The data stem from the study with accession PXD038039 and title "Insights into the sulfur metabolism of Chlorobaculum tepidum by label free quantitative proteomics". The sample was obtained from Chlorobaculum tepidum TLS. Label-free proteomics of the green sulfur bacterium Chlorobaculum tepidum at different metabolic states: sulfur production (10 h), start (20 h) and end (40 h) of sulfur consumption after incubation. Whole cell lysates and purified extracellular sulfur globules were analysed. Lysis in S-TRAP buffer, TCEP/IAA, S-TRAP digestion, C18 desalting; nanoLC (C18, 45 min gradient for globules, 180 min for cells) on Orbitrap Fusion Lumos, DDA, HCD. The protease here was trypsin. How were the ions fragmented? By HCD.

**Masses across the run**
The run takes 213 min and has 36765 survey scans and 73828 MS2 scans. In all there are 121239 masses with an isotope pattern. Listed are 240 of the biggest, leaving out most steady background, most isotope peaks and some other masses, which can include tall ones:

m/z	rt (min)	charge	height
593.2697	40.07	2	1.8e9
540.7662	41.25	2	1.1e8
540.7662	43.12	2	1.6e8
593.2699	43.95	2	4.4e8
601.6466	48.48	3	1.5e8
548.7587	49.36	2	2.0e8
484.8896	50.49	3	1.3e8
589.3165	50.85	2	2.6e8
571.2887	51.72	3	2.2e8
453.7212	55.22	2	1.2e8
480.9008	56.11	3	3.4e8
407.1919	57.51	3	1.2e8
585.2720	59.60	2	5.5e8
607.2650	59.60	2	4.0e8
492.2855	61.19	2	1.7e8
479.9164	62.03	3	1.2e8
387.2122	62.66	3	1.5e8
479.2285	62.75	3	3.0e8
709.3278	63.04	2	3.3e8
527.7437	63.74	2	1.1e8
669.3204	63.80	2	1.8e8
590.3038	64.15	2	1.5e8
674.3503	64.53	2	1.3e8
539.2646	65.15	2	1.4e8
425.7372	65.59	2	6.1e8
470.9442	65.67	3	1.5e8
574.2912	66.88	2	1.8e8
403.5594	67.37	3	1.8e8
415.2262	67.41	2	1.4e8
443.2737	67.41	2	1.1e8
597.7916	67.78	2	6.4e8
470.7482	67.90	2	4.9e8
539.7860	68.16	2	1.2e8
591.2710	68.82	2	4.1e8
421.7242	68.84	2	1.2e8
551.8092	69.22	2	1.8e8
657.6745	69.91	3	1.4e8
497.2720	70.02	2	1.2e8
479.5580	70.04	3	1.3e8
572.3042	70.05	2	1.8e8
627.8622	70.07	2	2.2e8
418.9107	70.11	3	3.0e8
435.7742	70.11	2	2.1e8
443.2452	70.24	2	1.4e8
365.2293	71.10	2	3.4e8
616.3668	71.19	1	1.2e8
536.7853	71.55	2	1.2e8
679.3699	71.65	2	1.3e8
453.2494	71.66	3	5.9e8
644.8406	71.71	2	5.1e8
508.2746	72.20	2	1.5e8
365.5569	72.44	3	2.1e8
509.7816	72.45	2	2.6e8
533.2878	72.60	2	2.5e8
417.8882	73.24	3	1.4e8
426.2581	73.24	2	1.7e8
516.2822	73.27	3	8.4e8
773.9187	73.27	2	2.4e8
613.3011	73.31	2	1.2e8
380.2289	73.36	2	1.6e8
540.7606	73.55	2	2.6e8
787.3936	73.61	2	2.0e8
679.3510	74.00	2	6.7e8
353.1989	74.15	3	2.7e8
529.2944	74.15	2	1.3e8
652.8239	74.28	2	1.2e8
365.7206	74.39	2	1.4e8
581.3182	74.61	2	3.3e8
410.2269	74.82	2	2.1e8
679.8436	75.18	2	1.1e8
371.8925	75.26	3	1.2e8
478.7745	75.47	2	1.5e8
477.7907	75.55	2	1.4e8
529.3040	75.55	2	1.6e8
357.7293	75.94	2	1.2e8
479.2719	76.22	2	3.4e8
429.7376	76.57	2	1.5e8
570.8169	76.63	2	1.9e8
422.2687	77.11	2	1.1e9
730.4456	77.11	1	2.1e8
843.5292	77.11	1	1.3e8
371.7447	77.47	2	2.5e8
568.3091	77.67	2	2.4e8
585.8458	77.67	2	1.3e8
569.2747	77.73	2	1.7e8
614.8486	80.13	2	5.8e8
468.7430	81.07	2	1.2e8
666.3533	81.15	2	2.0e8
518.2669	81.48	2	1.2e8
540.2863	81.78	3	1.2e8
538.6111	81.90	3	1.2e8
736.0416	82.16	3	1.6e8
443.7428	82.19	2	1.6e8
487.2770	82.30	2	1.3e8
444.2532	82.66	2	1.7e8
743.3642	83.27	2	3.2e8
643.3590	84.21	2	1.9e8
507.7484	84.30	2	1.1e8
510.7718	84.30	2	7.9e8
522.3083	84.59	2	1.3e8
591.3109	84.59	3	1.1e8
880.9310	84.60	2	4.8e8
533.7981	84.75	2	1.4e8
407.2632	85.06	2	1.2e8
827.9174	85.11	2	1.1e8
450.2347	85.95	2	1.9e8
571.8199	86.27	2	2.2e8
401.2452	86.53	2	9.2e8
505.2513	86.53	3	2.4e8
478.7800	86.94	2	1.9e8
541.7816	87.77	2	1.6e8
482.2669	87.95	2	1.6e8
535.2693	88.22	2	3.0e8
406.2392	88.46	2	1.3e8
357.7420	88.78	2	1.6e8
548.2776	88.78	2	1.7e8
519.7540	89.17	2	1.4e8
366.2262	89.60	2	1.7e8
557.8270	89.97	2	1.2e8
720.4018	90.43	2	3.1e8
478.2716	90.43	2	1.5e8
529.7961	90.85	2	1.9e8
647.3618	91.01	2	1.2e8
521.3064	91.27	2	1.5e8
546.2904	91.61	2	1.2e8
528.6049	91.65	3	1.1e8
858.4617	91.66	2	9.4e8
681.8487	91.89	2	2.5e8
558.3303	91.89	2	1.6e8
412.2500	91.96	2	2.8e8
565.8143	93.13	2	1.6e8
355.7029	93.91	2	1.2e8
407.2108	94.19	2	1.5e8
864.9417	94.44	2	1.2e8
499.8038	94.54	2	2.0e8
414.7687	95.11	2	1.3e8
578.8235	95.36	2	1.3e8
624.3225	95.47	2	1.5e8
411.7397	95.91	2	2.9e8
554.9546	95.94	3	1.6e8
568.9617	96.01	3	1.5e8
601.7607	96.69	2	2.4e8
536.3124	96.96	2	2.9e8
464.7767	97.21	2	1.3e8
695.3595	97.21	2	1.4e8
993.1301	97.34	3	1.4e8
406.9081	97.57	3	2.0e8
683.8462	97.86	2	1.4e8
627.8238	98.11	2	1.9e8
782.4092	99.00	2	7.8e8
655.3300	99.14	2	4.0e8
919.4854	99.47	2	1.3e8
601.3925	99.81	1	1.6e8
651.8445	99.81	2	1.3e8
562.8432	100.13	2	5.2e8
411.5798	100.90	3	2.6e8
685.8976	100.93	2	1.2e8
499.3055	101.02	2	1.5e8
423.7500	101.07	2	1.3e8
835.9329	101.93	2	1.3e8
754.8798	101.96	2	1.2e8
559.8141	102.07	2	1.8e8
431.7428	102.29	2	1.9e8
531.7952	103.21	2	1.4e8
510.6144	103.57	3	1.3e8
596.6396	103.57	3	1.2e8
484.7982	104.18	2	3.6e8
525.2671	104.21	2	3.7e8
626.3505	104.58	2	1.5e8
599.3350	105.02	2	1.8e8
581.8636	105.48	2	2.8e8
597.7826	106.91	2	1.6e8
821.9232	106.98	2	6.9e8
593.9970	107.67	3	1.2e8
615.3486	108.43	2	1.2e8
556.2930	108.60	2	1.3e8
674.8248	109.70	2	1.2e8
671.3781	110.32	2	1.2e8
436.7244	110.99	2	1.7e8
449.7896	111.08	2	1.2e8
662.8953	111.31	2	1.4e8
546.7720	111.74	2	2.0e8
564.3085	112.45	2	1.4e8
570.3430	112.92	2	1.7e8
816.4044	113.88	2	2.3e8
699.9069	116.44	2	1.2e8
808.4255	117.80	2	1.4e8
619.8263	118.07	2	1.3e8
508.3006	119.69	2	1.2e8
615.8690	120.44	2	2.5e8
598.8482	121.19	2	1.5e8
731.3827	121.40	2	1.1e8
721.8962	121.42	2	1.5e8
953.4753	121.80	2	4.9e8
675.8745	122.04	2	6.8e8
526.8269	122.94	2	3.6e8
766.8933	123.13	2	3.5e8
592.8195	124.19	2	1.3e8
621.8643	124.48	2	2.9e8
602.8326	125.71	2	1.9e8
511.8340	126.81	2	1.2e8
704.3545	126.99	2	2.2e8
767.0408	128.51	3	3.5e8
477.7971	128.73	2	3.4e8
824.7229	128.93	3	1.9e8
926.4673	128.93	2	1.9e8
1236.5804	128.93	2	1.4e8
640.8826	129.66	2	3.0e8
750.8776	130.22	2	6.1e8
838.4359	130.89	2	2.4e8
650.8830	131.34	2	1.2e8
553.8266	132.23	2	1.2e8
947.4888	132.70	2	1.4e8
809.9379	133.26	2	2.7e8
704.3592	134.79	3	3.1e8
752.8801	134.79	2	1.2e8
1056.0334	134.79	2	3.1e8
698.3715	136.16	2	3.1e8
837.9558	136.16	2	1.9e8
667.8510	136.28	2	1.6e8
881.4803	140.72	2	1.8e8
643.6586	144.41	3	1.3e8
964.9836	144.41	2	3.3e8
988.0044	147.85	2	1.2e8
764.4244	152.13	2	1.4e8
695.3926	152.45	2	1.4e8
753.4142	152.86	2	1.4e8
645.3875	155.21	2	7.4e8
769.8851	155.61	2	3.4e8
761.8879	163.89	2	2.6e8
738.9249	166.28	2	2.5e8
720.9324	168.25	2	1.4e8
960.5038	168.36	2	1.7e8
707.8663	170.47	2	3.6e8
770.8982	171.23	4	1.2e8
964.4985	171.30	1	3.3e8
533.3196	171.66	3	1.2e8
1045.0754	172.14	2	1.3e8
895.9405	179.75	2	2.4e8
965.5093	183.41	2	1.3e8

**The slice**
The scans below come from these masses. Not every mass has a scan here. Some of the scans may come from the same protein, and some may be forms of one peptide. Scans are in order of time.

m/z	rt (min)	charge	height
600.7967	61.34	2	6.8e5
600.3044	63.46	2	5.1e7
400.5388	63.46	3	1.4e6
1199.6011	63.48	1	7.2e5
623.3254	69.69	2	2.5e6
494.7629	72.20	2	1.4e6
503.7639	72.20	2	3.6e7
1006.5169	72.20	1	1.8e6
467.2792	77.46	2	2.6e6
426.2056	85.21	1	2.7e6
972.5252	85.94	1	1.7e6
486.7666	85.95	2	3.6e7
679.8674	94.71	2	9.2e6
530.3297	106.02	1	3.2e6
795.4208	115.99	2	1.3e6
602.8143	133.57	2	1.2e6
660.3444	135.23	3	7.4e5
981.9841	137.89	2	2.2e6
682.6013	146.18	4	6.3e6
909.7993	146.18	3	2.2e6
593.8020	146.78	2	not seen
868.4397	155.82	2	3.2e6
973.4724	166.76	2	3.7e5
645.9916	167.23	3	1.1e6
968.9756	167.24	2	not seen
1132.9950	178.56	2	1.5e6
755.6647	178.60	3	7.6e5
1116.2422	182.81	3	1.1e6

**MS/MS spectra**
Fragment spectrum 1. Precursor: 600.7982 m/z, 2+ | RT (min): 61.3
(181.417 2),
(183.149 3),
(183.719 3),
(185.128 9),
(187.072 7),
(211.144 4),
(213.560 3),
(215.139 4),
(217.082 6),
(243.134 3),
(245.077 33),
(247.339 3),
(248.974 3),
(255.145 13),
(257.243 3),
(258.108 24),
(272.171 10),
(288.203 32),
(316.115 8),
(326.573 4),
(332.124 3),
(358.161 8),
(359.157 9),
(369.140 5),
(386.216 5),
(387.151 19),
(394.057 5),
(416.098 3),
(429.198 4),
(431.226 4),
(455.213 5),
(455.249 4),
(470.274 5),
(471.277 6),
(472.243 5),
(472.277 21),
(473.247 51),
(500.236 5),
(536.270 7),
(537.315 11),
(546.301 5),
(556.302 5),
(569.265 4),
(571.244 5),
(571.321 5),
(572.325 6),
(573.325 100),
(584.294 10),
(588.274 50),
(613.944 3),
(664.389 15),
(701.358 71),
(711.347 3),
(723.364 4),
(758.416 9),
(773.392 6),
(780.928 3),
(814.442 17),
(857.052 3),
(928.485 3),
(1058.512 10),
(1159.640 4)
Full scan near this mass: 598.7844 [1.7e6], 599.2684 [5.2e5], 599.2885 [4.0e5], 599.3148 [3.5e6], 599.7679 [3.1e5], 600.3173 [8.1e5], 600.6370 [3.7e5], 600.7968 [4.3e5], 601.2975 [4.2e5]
Candidate peptides:
  AADEILN(+0.98)SNPR: 0.99
Protein: 4-hydroxy-tetrahydrodipicolinate reductase (dapB, Q8KBD8)
Assigned peaks:
701.36 → y6
473.25 → y4
588.27 → y5
245.08 → internal DE
258.11 → b3
387.15 → b4
814.44 → y7
255.15 → y2-NH3
1058.51 → y9
272.17 → y2
359.16 → a4
316.12 → internal ADE
358.16 → internal DEI
187.07 → internal AD
217.08 → internal DE-CO
472.24 → y8++
369.14 → b4-H2O
571.24 → y5-NH3
386.22 → y3
500.24 → b5
215.14 → internal EI-CO
429.20 → internal ADEI
243.13 → internal EI

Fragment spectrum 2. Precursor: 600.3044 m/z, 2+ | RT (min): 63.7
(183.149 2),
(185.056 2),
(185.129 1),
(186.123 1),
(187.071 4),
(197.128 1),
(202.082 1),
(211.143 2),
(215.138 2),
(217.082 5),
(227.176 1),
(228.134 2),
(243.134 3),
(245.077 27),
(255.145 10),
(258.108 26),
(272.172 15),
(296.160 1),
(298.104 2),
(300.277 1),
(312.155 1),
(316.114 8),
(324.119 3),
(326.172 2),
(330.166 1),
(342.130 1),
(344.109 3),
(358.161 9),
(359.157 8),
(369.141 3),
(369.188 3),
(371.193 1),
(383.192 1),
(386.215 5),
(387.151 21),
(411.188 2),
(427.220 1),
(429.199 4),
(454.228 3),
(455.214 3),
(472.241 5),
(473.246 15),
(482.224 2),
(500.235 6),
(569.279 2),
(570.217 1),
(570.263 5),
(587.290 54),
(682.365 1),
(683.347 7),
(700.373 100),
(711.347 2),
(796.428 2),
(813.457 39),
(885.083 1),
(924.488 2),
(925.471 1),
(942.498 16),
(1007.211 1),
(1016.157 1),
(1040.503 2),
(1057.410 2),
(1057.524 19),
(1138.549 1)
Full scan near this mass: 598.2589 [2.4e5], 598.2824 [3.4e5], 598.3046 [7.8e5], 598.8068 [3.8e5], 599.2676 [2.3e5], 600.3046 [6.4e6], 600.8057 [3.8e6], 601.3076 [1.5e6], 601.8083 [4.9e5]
Against scan 1, this peptide measures about 0.99 Da lighter. Recurring here: that scan's b3, b4, b5, y2, y3 and y4. Moved by the same mass: that scan's y5 to 587.29, y6 to 700.37, y7 to 813.46, y9 to 1057.52.
Candidate peptides:
  AADEILNSNPR: 0.99
Protein: 4-hydroxy-tetrahydrodipicolinate reductase (dapB, Q8KBD8)
Assigned peaks:
700.37 → y6
587.29 → y5
813.46 → y7
245.08 → internal DE
258.11 → b3
387.15 → b4
1057.52 → y9
942.50 → y8
272.17 → y2
473.25 → y4
255.15 → y2-NH3
358.16 → internal DEI
316.11 → internal ADE
359.16 → a4
683.35 → y6-NH3
500.24 → b5
472.24 → a5
570.26 → y5-NH3
386.22 → y3
217.08 → internal DE-CO
429.20 → internal ADEI
187.07 → internal AD
369.19 → y3-NH3
369.14 → b4-H2O
243.13 → internal EI
796.43 → y7-NH3
924.49 → y8-H2O
482.22 → b5-H2O
298.10 → internal ADE-H2O
1040.50 → y9-NH3
228.13 → internal LN
215.14 → internal EI-CO
569.28 → y5-H2O
227.18 → internal IL
202.08 → internal NS
682.37 → y6-H2O
925.47 → y8-NH3

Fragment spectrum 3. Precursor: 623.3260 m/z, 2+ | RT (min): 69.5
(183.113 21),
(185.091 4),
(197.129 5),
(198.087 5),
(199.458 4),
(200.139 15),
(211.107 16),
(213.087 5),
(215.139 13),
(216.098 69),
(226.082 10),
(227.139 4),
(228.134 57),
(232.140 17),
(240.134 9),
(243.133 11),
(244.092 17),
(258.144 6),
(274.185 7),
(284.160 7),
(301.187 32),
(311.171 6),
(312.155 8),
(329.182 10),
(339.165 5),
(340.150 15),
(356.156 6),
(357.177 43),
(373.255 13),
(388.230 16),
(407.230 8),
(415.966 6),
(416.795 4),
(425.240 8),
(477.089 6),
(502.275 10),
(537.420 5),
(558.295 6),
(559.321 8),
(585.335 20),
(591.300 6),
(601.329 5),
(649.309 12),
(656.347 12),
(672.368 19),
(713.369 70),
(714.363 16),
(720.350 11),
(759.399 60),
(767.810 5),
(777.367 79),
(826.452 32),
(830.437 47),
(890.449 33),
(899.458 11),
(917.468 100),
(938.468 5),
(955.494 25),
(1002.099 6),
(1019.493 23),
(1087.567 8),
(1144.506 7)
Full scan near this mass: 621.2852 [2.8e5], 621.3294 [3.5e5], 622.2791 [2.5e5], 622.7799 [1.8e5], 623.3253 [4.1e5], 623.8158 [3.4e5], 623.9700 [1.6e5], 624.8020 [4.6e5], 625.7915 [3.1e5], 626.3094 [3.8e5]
Candidate peptides:
  SAGLSASSPDVVR: 0.99
Protein: THUMP-like domain-containing protein (CT0100, Q8KG68)
Assigned peaks:
917.47 → y9
216.10 → b3
759.40 → y7
830.44 → y8
301.19 → a4
585.34 → y5
672.37 → y6
373.26 → y3
899.46 → y9-H2O
329.18 → b4
240.13 → internal GLS-H2O
312.16 → internal PDV
1087.57 → y11
274.19 → y2
258.14 → internal GLS
311.17 → b4-H2O
198.09 → b3-H2O
Probably mixed in: LNELGAM(+15.99)NGVGR, 2+, precursor 623.81. Ions: b2 228.13, y2 232.14, b3 357.18, y4 388.23, y5 502.28, y6 649.31, y8 777.37, y9 890.45, y10 1019.49

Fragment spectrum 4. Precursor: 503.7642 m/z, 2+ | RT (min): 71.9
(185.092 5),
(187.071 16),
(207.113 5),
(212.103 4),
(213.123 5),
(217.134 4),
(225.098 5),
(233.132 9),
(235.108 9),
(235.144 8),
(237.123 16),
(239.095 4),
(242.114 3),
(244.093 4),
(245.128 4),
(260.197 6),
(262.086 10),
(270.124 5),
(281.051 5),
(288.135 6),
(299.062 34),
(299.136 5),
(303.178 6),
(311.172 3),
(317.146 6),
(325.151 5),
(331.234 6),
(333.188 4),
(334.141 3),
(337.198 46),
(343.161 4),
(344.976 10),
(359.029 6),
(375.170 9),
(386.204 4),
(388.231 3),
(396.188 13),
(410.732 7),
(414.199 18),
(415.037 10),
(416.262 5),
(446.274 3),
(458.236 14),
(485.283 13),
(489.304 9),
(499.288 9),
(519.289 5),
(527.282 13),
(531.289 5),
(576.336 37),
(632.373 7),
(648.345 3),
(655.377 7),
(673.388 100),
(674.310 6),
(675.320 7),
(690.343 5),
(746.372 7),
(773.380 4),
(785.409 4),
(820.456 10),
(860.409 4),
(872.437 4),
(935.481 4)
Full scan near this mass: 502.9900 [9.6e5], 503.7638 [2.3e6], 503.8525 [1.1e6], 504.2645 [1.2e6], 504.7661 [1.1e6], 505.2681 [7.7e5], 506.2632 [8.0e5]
Candidate peptides:
  ADFPSGTAIK: 0.99
Protein: 4-hydroxy-tetrahydrodipicolinate reductase (dapB, Q8KBD8)
Assigned peaks:
673.39 → y7
337.20 → y7++
576.34 → y6
414.20 → internal PSGTA
187.07 → b2
527.28 → internal PSGTAI
820.46 → y8
489.30 → y5
655.38 → y7-H2O
410.73 → y8++
317.15 → internal SGTA
260.20 → y2
331.23 → y3
185.09 → internal PS
935.48 → y9
343.16 → internal PSGT
217.13 → internal FP-CO
860.41 → b9
245.13 → internal FP
242.11 → internal PSG
334.14 → b3

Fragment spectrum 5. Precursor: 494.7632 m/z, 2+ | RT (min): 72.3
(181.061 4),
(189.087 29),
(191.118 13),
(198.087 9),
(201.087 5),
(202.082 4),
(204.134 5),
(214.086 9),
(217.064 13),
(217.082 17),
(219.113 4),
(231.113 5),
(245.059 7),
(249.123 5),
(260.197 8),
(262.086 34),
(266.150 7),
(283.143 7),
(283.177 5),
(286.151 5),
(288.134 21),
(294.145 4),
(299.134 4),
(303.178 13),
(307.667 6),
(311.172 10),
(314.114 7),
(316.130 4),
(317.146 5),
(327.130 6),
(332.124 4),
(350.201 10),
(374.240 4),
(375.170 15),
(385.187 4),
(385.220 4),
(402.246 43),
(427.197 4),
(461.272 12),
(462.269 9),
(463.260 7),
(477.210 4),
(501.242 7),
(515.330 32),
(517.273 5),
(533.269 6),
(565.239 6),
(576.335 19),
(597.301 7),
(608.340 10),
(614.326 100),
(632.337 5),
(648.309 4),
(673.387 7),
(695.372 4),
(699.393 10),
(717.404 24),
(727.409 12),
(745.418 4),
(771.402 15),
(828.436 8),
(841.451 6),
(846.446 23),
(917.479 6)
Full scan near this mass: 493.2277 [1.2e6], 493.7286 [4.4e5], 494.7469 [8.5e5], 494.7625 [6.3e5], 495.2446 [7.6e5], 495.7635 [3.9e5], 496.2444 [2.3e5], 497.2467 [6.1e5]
Candidate peptides:
  AAEW(+15.99)LVQR: 0.90
Protein: 4-hydroxy-tetrahydrodipicolinate reductase (dapB, Q8KBD8)
Assigned peaks:
402.25 → y3
515.33 → y4
717.40 → y5
846.45 → y6
303.18 → y2
828.44 → y6-H2O
917.48 → y7
286.15 → y2-NH3
385.22 → y3-NH3

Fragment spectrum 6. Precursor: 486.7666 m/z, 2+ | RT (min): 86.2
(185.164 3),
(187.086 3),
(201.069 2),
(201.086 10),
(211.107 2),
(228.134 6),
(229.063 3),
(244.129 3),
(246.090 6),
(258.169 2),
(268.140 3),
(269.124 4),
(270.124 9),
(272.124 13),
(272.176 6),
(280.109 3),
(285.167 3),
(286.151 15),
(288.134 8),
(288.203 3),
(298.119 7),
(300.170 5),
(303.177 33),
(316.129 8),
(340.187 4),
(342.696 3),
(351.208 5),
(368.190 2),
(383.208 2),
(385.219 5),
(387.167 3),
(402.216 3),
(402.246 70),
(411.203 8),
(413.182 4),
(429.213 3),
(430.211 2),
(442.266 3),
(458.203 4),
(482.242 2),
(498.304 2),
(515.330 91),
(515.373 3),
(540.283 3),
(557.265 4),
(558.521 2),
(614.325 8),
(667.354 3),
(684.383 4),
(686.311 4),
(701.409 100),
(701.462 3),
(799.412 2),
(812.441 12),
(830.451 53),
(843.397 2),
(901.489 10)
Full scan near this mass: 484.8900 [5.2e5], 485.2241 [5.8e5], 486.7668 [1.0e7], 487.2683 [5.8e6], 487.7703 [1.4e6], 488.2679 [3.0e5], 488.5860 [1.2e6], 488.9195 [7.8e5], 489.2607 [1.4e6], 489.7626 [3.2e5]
Relative to scan 5, the neutral mass is about 15.99 Da lighter. Shared peaks include scan 5's y2, y3 and y4. Shifted by that mass: that scan's y5 to 701.41, y6 to 830.45, y7 to 901.49.
Candidate peptides:
  AAEWLVQR: 0.99
Protein: 4-hydroxy-tetrahydrodipicolinate reductase (dapB, Q8KBD8)
Assigned peaks:
701.41 → y5
515.33 → y4
402.25 → y3
830.45 → y6
303.18 → y2
286.15 → y2-NH3
272.12 → b3
812.44 → y6-H2O
901.49 → y7
201.09 → internal AE
411.20 → internal EWL-H2O
316.13 → internal EW
288.13 → internal EW-CO
298.12 → internal EW-H2O
272.18 → internal WL-CO
228.13 → internal VQ
385.22 → y3-NH3
351.21 → y5++
300.17 → internal WL
458.20 → b4
684.38 → y5-NH3
387.17 → internal AEW
244.13 → a3
429.21 → internal EWL
285.17 → y2-H2O
342.70 → y5-NH3++
430.21 → a4
498.30 → y4-NH3
258.17 → y4++

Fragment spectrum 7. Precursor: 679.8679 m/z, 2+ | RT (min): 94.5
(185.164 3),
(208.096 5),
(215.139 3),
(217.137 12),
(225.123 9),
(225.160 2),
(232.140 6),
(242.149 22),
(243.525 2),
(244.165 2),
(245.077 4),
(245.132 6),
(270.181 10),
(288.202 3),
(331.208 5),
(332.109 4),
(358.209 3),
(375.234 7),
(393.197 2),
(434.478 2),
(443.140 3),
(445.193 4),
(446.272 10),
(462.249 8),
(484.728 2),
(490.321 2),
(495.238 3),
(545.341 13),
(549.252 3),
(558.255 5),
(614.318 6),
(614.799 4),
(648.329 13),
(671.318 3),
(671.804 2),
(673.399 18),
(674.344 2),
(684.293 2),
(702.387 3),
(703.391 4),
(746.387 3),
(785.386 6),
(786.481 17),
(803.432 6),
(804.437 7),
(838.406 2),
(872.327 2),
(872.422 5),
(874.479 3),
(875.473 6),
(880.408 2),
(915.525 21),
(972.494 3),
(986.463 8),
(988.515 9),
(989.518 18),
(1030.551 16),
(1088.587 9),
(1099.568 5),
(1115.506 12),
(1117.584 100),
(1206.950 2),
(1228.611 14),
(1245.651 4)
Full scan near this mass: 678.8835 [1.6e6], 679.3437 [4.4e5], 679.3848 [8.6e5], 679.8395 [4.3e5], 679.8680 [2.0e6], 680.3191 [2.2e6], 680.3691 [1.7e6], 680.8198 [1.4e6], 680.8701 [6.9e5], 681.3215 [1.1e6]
Candidate peptides:
  LQSDELQVASIR: 0.99
Protein: 4-hydroxy-tetrahydrodipicolinate reductase (dapB, Q8KBD8)
Assigned peaks:
1117.58 → y10
242.15 → b2
915.53 → y8
673.40 → y6
786.48 → y7
1030.55 → y9
1228.61 → y11-NH3
545.34 → y5
446.27 → y4
225.12 → b2-NH3
375.23 → y3
614.32 → y11-H2O++
1099.57 → y10-H2O
445.19 → internal SDEL
1245.65 → y11
245.08 → internal DE
332.11 → internal SDE
288.20 → y2
358.21 → y3-NH3
Probably mixed in: MLENSHWMVGR, 2+, precursor 680.32. Ions: y2 232.14, b2 245.13, y3 331.21, y4 462.25, y5 648.33, y6 785.39, y7 872.42, y8 986.46, y9 1115.51

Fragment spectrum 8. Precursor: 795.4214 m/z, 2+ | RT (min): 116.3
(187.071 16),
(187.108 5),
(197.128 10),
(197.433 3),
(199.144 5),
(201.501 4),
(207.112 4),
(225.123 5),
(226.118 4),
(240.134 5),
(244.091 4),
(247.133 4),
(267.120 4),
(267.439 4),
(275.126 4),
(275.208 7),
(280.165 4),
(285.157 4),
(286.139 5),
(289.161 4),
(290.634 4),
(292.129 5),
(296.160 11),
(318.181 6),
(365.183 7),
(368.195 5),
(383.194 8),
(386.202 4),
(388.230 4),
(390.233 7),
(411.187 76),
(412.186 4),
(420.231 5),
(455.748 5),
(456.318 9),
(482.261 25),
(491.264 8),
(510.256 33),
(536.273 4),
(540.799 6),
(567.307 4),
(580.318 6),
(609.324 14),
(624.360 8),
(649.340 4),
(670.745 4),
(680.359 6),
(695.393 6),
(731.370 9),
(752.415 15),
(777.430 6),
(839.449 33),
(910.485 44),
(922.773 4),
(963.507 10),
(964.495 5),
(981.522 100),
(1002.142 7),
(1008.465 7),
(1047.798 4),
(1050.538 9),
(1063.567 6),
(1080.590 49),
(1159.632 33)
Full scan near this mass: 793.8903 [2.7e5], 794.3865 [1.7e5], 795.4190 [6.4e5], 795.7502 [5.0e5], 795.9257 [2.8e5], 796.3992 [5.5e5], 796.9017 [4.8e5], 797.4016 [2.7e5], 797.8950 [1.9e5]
Candidate peptides:
  (-17.03)-QIADVVAASGAHVVNR: 0.99
Protein: 4-hydroxy-tetrahydrodipicolinate reductase (dapB, Q8KBD8)
Assigned peaks:
981.52 → y10
411.19 → b4
1080.59 → y11
910.49 → y9
510.26 → b5
839.45 → y8
482.26 → y10-H2O++
187.07 → internal AD
752.42 → y7
609.32 → b6
296.16 → b3
197.13 → a2
963.51 → y10-H2O
383.19 → a4
491.26 → y10++
624.36 → y5
695.39 → y6
1063.57 → y11-NH3
680.36 → b7
540.80 → y11++
420.23 → y8++
225.12 → b2
964.50 → y10-NH3
199.14 → internal VV
455.75 → y9++
286.14 → internal ADV
289.16 → y2
207.11 → b2-H2O
388.23 → y3

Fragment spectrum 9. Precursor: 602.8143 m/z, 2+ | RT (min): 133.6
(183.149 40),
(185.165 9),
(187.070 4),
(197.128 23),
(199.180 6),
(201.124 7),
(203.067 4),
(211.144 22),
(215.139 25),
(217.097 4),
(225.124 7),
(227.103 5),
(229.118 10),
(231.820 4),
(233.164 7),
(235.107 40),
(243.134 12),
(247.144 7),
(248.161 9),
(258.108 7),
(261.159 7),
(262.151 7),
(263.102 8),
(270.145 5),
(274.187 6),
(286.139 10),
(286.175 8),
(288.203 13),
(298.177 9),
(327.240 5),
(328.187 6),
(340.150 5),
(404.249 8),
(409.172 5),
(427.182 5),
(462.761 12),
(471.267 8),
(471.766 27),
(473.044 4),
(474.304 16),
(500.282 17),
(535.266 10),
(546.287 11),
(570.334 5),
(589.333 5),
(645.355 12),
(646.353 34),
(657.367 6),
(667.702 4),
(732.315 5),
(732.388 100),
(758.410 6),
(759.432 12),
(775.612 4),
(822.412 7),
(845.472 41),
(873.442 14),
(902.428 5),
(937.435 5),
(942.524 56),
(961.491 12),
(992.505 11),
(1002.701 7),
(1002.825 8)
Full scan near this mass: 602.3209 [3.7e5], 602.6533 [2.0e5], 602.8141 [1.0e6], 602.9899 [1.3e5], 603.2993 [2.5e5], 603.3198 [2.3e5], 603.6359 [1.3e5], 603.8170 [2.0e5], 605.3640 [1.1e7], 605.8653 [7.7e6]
Candidate peptides:
  DFPLSVEELR: 0.99
Protein: THUMP-like domain-containing protein (CT0100, Q8KG68)
Assigned peaks:
732.39 → y6
942.52 → y8
845.47 → y7
235.11 → a2
471.77 → y8++
288.20 → y2
462.76 → y8-H2O++
645.36 → y5
546.29 → y4
298.18 → internal PLS
263.10 → b2

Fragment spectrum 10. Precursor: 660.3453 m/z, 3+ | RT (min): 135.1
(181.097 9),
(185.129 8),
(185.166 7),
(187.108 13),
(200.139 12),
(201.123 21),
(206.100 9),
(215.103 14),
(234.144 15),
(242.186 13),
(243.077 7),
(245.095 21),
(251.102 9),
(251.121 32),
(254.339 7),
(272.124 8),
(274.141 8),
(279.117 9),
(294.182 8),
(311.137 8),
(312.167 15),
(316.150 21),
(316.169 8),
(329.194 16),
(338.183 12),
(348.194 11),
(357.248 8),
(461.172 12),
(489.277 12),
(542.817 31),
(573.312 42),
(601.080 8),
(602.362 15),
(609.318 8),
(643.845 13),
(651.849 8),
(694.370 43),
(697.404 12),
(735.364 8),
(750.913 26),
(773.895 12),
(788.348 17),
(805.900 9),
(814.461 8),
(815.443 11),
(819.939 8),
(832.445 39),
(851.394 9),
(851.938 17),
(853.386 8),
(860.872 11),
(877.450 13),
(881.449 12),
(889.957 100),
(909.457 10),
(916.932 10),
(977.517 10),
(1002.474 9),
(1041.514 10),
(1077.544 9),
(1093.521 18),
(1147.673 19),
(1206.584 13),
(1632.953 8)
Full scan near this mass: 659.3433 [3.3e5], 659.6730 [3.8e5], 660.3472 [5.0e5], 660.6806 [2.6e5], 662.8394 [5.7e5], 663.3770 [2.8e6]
Candidate peptides:
  TVDYLTSDRLIEPFPGR: 0.99
Protein: THUMP-like domain-containing protein (CT0100, Q8KG68)
Assigned peaks:
889.96 → y15++
694.37 → y12++
573.31 → y5
832.45 → y14++
542.82 → y9++
750.91 → y13++
201.12 → b2
316.15 → b3
329.19 → y3
312.17 → y3-NH3
215.10 → internal VD
187.11 → internal VD-CO
643.85 → y11++
881.45 → y15-NH3++
815.44 → y7
Probably mixed in: VTHLFVPM(+15.99)ASGAM(+15.99)ISGIGR, 3+, precursor 659.34. Ions: b3 338.18, y5 489.28, y6 602.36, b6 697.40, y9 877.45

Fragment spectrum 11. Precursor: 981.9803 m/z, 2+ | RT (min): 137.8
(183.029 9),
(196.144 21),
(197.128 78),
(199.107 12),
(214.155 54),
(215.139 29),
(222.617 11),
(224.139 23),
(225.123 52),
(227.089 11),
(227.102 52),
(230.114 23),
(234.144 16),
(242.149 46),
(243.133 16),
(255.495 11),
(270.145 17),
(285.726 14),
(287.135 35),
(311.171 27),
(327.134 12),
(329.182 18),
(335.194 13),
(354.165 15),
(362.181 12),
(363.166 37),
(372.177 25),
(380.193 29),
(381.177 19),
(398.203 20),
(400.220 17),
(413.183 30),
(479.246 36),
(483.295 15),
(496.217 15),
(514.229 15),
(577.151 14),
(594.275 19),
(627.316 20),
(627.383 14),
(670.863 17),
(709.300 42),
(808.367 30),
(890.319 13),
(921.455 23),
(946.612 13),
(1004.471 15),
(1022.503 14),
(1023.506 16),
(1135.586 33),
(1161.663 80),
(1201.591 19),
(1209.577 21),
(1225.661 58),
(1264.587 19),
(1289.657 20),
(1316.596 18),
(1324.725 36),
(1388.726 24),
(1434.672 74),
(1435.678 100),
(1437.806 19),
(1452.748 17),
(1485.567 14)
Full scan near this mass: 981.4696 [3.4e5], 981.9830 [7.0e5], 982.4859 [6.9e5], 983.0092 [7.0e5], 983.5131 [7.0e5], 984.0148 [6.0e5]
Candidate peptides:
  QLSSLPEWTLVDDSGTSK: 0.90
Protein: Putative pterin-4-alpha-carbinolamine dehydratase (CT0342, Q8KFI4)
Assigned peaks:
1435.68 → y13 iso1
1434.67 → y13
214.16 → a2
225.12 → b2-NH3
242.15 → b2
709.30 → y7
479.25 → y5
413.18 → internal PEW
808.37 → y8
311.17 → b3-H2O
224.14 → b2-H2O
921.46 → y9
398.20 → b4-H2O
627.32 → internal PEWTL
594.28 → y6
329.18 → b3
234.14 → y2
1023.51 → y10 iso1
514.23 → internal PEWT
1022.50 → y10
335.19 → y3

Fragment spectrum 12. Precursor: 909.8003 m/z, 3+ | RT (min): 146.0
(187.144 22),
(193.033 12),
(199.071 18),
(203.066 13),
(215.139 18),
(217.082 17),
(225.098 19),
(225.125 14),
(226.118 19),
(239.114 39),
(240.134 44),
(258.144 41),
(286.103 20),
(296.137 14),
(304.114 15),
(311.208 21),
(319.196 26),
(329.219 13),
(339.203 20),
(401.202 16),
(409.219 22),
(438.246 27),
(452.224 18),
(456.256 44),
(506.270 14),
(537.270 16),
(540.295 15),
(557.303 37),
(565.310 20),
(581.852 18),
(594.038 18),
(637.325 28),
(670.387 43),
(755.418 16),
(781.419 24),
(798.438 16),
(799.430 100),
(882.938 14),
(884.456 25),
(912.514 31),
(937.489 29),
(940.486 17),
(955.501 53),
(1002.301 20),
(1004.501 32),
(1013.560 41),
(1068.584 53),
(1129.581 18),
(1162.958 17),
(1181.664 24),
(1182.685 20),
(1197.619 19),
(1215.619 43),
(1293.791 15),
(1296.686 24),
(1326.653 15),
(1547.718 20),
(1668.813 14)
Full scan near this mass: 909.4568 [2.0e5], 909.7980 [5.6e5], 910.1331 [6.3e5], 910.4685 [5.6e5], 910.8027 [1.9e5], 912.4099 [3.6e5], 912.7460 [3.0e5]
Candidate peptides:
  LGSVFGVHSAIIDSESDTIELTHTAK: 0.99
Protein: 4-hydroxy-tetrahydrodipicolinate reductase (dapB, Q8KBD8)
Assigned peaks:
799.43 → y7
955.50 → b10
1068.58 → b11
240.13 → b3-H2O
456.26 → y4
670.39 → y6
1215.62 → y11
258.14 → b3
1013.56 → y9
239.11 → internal TH
557.30 → y5
912.51 → y8
937.49 → b10-H2O
438.25 → y4-H2O
319.20 → y3
884.46 → b9
781.42 → y7-H2O
1181.66 → b12
1296.69 → b13
409.22 → internal HSAI
187.14 → internal TI-CO
286.10 → internal SES-H2O
339.20 → b4-H2O
1197.62 → y11-H2O
225.10 → internal HS
199.07 → internal SE-H2O
215.14 → internal TI
217.08 → internal SE
1326.65 → y12-H2O
304.11 → internal SES
296.14 → internal HSA
203.07 → internal DS

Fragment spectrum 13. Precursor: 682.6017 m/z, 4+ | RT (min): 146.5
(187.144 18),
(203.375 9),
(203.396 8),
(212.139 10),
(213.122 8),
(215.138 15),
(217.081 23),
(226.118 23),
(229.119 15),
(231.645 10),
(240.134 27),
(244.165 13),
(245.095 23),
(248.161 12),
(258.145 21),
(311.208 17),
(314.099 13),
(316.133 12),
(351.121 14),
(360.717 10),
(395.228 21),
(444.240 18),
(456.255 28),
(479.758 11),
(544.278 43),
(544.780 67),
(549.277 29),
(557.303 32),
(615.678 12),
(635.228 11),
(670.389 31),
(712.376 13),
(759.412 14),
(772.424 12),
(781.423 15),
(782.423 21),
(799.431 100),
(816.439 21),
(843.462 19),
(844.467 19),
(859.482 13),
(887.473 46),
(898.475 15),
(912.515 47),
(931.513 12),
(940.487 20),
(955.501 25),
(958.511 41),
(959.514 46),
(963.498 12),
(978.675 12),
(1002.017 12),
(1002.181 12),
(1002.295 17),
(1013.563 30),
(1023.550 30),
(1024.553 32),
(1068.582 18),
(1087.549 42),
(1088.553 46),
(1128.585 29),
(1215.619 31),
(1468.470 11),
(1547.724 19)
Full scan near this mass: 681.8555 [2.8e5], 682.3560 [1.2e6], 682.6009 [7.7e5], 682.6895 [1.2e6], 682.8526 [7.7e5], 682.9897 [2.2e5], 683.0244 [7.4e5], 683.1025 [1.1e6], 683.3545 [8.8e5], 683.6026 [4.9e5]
The same neutral mass as scan 12, in a different charge state. Shared peaks include scan 12's b11, y4, y5, y6, y7, y8, y9 and y11.
Candidate peptides:
  LGSVFGVHSAIIDSESDTIELTHTAK: 0.90
Protein: 4-hydroxy-tetrahydrodipicolinate reductase (dapB, Q8KBD8)
Assigned peaks:
799.43 → y7
912.52 → y8
557.30 → y5
670.39 → y6
1215.62 → y11
1013.56 → y9
1128.59 → y10
456.26 → y4
240.13 → b3-H2O
955.50 → b10
258.15 → b3
1068.58 → b11
781.42 → y7-H2O
Probably mixed in: SGHPGLPLGAAPM(+15.99)AYTLFTK, 3+, precursor 682.36. Ions: y2 248.16, y3 395.23, b6 549.28, b8 759.41, y6 772.42, b9 816.44, y7 843.46, b10 887.47, b11 958.51, y9 1087.55

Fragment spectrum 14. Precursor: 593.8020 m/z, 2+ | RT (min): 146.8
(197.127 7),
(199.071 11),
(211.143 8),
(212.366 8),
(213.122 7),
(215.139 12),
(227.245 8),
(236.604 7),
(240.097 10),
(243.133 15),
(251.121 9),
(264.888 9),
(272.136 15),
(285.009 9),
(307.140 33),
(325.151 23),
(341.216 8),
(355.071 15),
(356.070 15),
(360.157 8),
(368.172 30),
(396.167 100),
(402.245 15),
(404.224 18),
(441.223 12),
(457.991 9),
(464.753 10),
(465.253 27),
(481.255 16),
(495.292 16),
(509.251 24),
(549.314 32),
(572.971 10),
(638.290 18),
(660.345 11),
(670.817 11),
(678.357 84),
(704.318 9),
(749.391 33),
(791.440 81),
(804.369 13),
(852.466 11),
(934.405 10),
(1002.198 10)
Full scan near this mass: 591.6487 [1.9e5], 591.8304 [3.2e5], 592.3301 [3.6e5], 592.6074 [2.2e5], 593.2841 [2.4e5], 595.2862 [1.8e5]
Candidate peptides:
  (-17.03)-QFHLEFLNR: 0.99
Protein: THUMP-like domain-containing protein (CT0100, Q8KG68)
Assigned peaks:
396.17 → b3
678.36 → y5
791.44 → y6
549.31 → y4
368.17 → a3
509.25 → b4
638.29 → b5
481.26 → a4
272.14 → y2-NH3
243.13 → internal LE
402.25 → y3
215.14 → internal LE-CO
660.35 → y5-H2O
464.75 → y7++

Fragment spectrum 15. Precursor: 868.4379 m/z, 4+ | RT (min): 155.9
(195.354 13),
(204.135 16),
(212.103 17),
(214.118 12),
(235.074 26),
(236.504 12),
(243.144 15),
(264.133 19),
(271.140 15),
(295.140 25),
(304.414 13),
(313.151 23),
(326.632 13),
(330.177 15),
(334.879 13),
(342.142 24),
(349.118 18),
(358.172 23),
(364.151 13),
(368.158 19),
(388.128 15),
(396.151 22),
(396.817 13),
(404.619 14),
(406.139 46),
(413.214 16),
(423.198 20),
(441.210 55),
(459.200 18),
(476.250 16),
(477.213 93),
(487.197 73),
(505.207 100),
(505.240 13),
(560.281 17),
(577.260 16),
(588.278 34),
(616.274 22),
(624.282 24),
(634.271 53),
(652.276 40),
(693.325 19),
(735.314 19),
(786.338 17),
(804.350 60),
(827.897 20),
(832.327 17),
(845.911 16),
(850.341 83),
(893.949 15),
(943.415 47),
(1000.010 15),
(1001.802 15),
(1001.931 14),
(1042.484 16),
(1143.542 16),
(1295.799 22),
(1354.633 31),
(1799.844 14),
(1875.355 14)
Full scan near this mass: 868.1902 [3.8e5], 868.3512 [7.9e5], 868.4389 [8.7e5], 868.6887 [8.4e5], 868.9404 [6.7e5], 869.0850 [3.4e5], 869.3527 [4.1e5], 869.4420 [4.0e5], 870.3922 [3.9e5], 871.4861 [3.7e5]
Candidate peptides: no confident match
Several fragments fit a peptide of similar m/z: QYIAANHKLDGYDVTLLTVPNTVSYSMGVDGK, 4+, precursor 868.19. Ions: y2 204.14, b4 476.25, y7 693.33, y9 943.42, y10 1042.48, y11 1143.54, y13 1354.63

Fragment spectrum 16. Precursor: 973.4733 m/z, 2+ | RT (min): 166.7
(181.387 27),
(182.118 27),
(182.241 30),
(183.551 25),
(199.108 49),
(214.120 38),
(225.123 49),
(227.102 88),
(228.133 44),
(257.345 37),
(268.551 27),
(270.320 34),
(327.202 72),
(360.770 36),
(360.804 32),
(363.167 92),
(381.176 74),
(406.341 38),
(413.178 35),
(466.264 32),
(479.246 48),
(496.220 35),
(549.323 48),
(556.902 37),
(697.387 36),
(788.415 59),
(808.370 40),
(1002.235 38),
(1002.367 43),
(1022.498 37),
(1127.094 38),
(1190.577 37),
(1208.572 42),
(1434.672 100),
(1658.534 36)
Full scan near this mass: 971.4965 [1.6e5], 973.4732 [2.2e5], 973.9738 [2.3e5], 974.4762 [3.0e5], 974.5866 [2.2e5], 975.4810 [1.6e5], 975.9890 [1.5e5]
Compared with scan 11, the neutral mass is about 17.01 Da lighter. The peaks in common include that scan's y5, y8, y10 and y13.
Candidate peptides:
  (-17.03)-QLSSLPEWTLVDDSGTSK: 0.90
Protein: Putative pterin-4-alpha-carbinolamine dehydratase (CT0342, Q8KFI4)
Assigned peaks:
1434.67 → y13
381.18 → b4-H2O
225.12 → b2
479.25 → y5
1208.57 → y11
808.37 → y8
1022.50 → y10
1190.58 → y11-H2O

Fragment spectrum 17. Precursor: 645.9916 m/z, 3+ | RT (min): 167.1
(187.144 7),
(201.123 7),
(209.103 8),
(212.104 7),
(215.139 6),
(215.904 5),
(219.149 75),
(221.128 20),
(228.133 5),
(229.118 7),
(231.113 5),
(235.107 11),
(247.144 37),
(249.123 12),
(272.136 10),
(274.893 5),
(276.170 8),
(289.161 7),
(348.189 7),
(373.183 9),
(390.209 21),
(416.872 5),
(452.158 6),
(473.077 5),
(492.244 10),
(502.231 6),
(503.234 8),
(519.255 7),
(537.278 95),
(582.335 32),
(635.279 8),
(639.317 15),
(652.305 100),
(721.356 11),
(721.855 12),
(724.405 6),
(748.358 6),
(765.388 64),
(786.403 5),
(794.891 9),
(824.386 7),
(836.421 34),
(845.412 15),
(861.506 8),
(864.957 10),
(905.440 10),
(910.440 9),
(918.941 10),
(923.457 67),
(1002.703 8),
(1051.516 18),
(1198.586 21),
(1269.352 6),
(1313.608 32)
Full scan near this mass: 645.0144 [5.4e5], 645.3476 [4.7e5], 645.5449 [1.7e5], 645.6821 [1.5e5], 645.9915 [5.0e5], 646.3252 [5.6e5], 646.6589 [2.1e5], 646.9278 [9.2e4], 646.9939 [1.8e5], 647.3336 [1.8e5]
Candidate peptides:
  VFTFKDFQSALDFTNR: 0.99
Protein: Putative pterin-4-alpha-carbinolamine dehydratase (CT0342, Q8KFI4)
Assigned peaks:
652.31 → y5
537.28 → y4
219.15 → a2
923.46 → y8
765.39 → y6
247.14 → b2
836.42 → y7
1313.61 → y11
1198.59 → y10
390.21 → y3
221.13 → internal FT-CO
1051.52 → y9
845.41 → y14++
721.86 → y12++ iso1
249.12 → internal FT
721.36 → y12++
905.44 → y8-H2O
272.14 → y2-NH3
492.24 → internal TFKD
918.94 → y15++
910.44 → y15-NH3++
373.18 → y3-NH3
794.89 → y13++
276.17 → internal FK
635.28 → y5-NH3
348.19 → b3
201.12 → internal LD-CO
519.26 → internal KDFQ
289.16 → y2
229.12 → internal LD
748.36 → y6-NH3
231.11 → internal FT-H2O

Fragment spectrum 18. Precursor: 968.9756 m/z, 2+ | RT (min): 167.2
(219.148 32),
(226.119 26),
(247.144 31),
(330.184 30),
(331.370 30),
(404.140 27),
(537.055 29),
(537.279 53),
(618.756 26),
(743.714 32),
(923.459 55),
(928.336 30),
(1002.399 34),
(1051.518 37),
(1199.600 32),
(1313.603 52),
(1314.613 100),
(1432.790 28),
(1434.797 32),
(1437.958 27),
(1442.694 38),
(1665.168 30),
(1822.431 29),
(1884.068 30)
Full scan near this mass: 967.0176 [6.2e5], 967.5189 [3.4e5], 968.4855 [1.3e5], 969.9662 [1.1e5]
Relative to scan 17, the neutral mass is about 0.98 Da heavier. Recurring here: scan 17's b2, y4 and y8. Moved by the same mass: that scan's y11 to 1314.61.
Candidate peptides:
  VFTFKDFQ(+0.98)SALDFTNR: 0.85
Protein: Putative pterin-4-alpha-carbinolamine dehydratase (CT0342, Q8KFI4)
Assigned peaks:
1314.61 → y11
923.46 → y8
537.28 → y4
1442.69 → y12
219.15 → a2
247.14 → b2
330.18 → b3-H2O

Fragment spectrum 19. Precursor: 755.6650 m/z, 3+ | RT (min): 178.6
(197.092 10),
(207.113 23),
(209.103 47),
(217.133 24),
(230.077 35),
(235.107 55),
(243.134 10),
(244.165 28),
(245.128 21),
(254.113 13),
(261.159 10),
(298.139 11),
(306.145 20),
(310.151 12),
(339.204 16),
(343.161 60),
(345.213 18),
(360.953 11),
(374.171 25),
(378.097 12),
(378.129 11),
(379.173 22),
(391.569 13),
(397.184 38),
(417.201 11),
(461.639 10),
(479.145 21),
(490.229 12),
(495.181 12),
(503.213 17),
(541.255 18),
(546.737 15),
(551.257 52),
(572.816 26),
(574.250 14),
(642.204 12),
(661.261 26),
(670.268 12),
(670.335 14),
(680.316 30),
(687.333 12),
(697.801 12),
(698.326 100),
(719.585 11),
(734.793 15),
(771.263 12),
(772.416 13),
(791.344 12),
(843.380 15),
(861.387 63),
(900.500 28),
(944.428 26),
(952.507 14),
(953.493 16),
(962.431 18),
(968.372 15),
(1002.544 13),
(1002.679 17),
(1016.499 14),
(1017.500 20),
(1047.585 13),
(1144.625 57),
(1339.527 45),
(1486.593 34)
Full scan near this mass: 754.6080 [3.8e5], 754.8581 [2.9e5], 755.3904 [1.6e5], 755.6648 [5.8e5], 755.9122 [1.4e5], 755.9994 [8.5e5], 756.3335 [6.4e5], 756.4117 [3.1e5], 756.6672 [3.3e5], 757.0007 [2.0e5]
Candidate peptides:
  HATSPGFYTM(+15.99)DDFLNDLFSA: 0.90
Protein: 4-hydroxy-tetrahydrodipicolinate reductase (dapB, Q8KBD8)
Assigned peaks:
698.33 → b7
861.39 → b8
343.16 → internal LND
235.11 → internal FS
551.26 → b6
209.10 → b2
1339.53 → b12
397.18 → b4
230.08 → internal ND
1486.59 → b13
680.32 → b7-H2O
661.26 → b12-H2O++
944.43 → b9-H2O
207.11 → internal FS-CO
379.17 → b4-H2O
479.15 → internal TM(+15.99)DD
306.15 → y3-H2O
962.43 → b9
843.38 → b8-H2O
734.79 → b13-H2O++
670.34 → a7
378.10 → internal M(+15.99)DD
670.27 → b12++
490.23 → internal DFLN
310.15 → b3
791.34 → b14-H2O++
378.13 → internal DDF
261.16 → internal FL

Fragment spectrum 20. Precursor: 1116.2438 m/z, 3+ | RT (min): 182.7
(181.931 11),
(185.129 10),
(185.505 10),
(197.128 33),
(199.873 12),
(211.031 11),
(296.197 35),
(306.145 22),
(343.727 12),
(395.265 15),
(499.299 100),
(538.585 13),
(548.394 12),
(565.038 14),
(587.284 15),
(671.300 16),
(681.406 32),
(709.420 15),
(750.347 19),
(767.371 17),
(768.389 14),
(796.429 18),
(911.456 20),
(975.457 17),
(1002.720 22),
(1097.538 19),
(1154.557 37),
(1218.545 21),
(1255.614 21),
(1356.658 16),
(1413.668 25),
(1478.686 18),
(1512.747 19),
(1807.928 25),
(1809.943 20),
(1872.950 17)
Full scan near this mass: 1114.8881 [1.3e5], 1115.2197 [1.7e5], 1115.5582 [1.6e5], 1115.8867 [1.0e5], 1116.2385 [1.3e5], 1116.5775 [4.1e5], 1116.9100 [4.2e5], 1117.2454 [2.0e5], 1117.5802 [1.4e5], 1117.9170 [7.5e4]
Candidate peptides:
  SAFLANYPALIASGVPVVVGTTGWDDVM(+15.99)PQVR: 0.60
Protein: 4-hydroxy-tetrahydrodipicolinate reductase (dapB, Q8KBD8), if the peptide is right
Assigned peaks:
499.30 → y4
1154.56 → y10-CH4SO
296.20 → internal VPV
681.41 → y6-CH4SO
1413.67 → y13-CH4SO
1807.93 → y17-CH4SO
306.15 → b3
1255.61 → y11-CH4SO
911.46 → y8-CH4SO
1097.54 → y9-CH4SO
1512.75 → y14-CH4SO
750.35 → b7-NH3
796.43 → y7-CH4SO
767.37 → b7
975.46 → y8
1356.66 → y12-CH4SO
587.28 → b6-NH3
395.27 → internal PALI

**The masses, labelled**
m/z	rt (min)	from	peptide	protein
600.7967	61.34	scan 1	AADEILN(+0.98)SNPR	dapB
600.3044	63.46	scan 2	AADEILNSNPR	dapB
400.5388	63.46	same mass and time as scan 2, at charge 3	AADEILNSNPR	dapB
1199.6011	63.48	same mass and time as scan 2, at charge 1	AADEILNSNPR	dapB
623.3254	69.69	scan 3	SAGLSASSPDVVR	THUMP-like domain-containing protein (Q8KG68)
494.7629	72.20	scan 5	AAEW(+15.99)LVQR	dapB
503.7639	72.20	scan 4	ADFPSGTAIK	dapB
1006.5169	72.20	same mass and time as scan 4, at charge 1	ADFPSGTAIK	dapB
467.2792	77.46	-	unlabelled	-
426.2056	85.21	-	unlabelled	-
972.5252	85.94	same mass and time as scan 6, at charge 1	AAEWLVQR	dapB
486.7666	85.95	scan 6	AAEWLVQR	dapB
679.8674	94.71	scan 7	LQSDELQVASIR	dapB
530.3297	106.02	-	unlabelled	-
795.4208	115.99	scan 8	(-17.03)-QIADVVAASGAHVVNR	dapB
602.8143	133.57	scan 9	DFPLSVEELR	THUMP-like domain-containing protein (Q8KG68)
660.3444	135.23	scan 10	TVDYLTSDRLIEPFPGR	THUMP-like domain-containing protein (Q8KG68)
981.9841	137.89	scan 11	QLSSLPEWTLVDDSGTSK	CT0342
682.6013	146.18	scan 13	LGSVFGVHSAIIDSESDTIELTHTAK	dapB
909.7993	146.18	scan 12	LGSVFGVHSAIIDSESDTIELTHTAK	dapB
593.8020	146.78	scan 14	(-17.03)-QFHLEFLNR	THUMP-like domain-containing protein (Q8KG68)
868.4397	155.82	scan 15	unlabelled	-
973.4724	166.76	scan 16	(-17.03)-QLSSLPEWTLVDDSGTSK	CT0342
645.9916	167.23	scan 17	VFTFKDFQSALDFTNR	CT0342
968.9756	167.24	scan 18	VFTFKDFQ(+0.98)SALDFTNR	CT0342
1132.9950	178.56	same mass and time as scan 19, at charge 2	HATSPGFYTM(+15.99)DDFLNDLFSA	dapB
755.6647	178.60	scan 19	HATSPGFYTM(+15.99)DDFLNDLFSA	dapB
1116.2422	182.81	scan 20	SAFLANYPALIASGVPVVVGTTGWDDVM(+15.99)PQVR (uncertain)	dapB, if the peptide is right

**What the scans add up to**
- Scans 1, 2, 4, 5, 6, 7, 8, 12, 13 and 19: 7 peptides of 4-hydroxy-tetrahydrodipicolinate reductase (dapB, Q8KBD8). These scans cover residues 14-29, 139-159, 173-210 and 222-249 of its 249 residues. Scan 20 may belong here too.
- Scans 3, 9, 10 and 14: 4 peptides of THUMP-like domain-containing protein (CT0100, Q8KG68). These scans cover residues 175-187, 301-326 and 359-368 of its 399 residues.
- Scans 11, 16, 17 and 18: 2 peptides of Putative pterin-4-alpha-carbinolamine dehydratase (CT0342, Q8KFI4). These scans cover residues 27-44 and 48-63 of its 111 residues.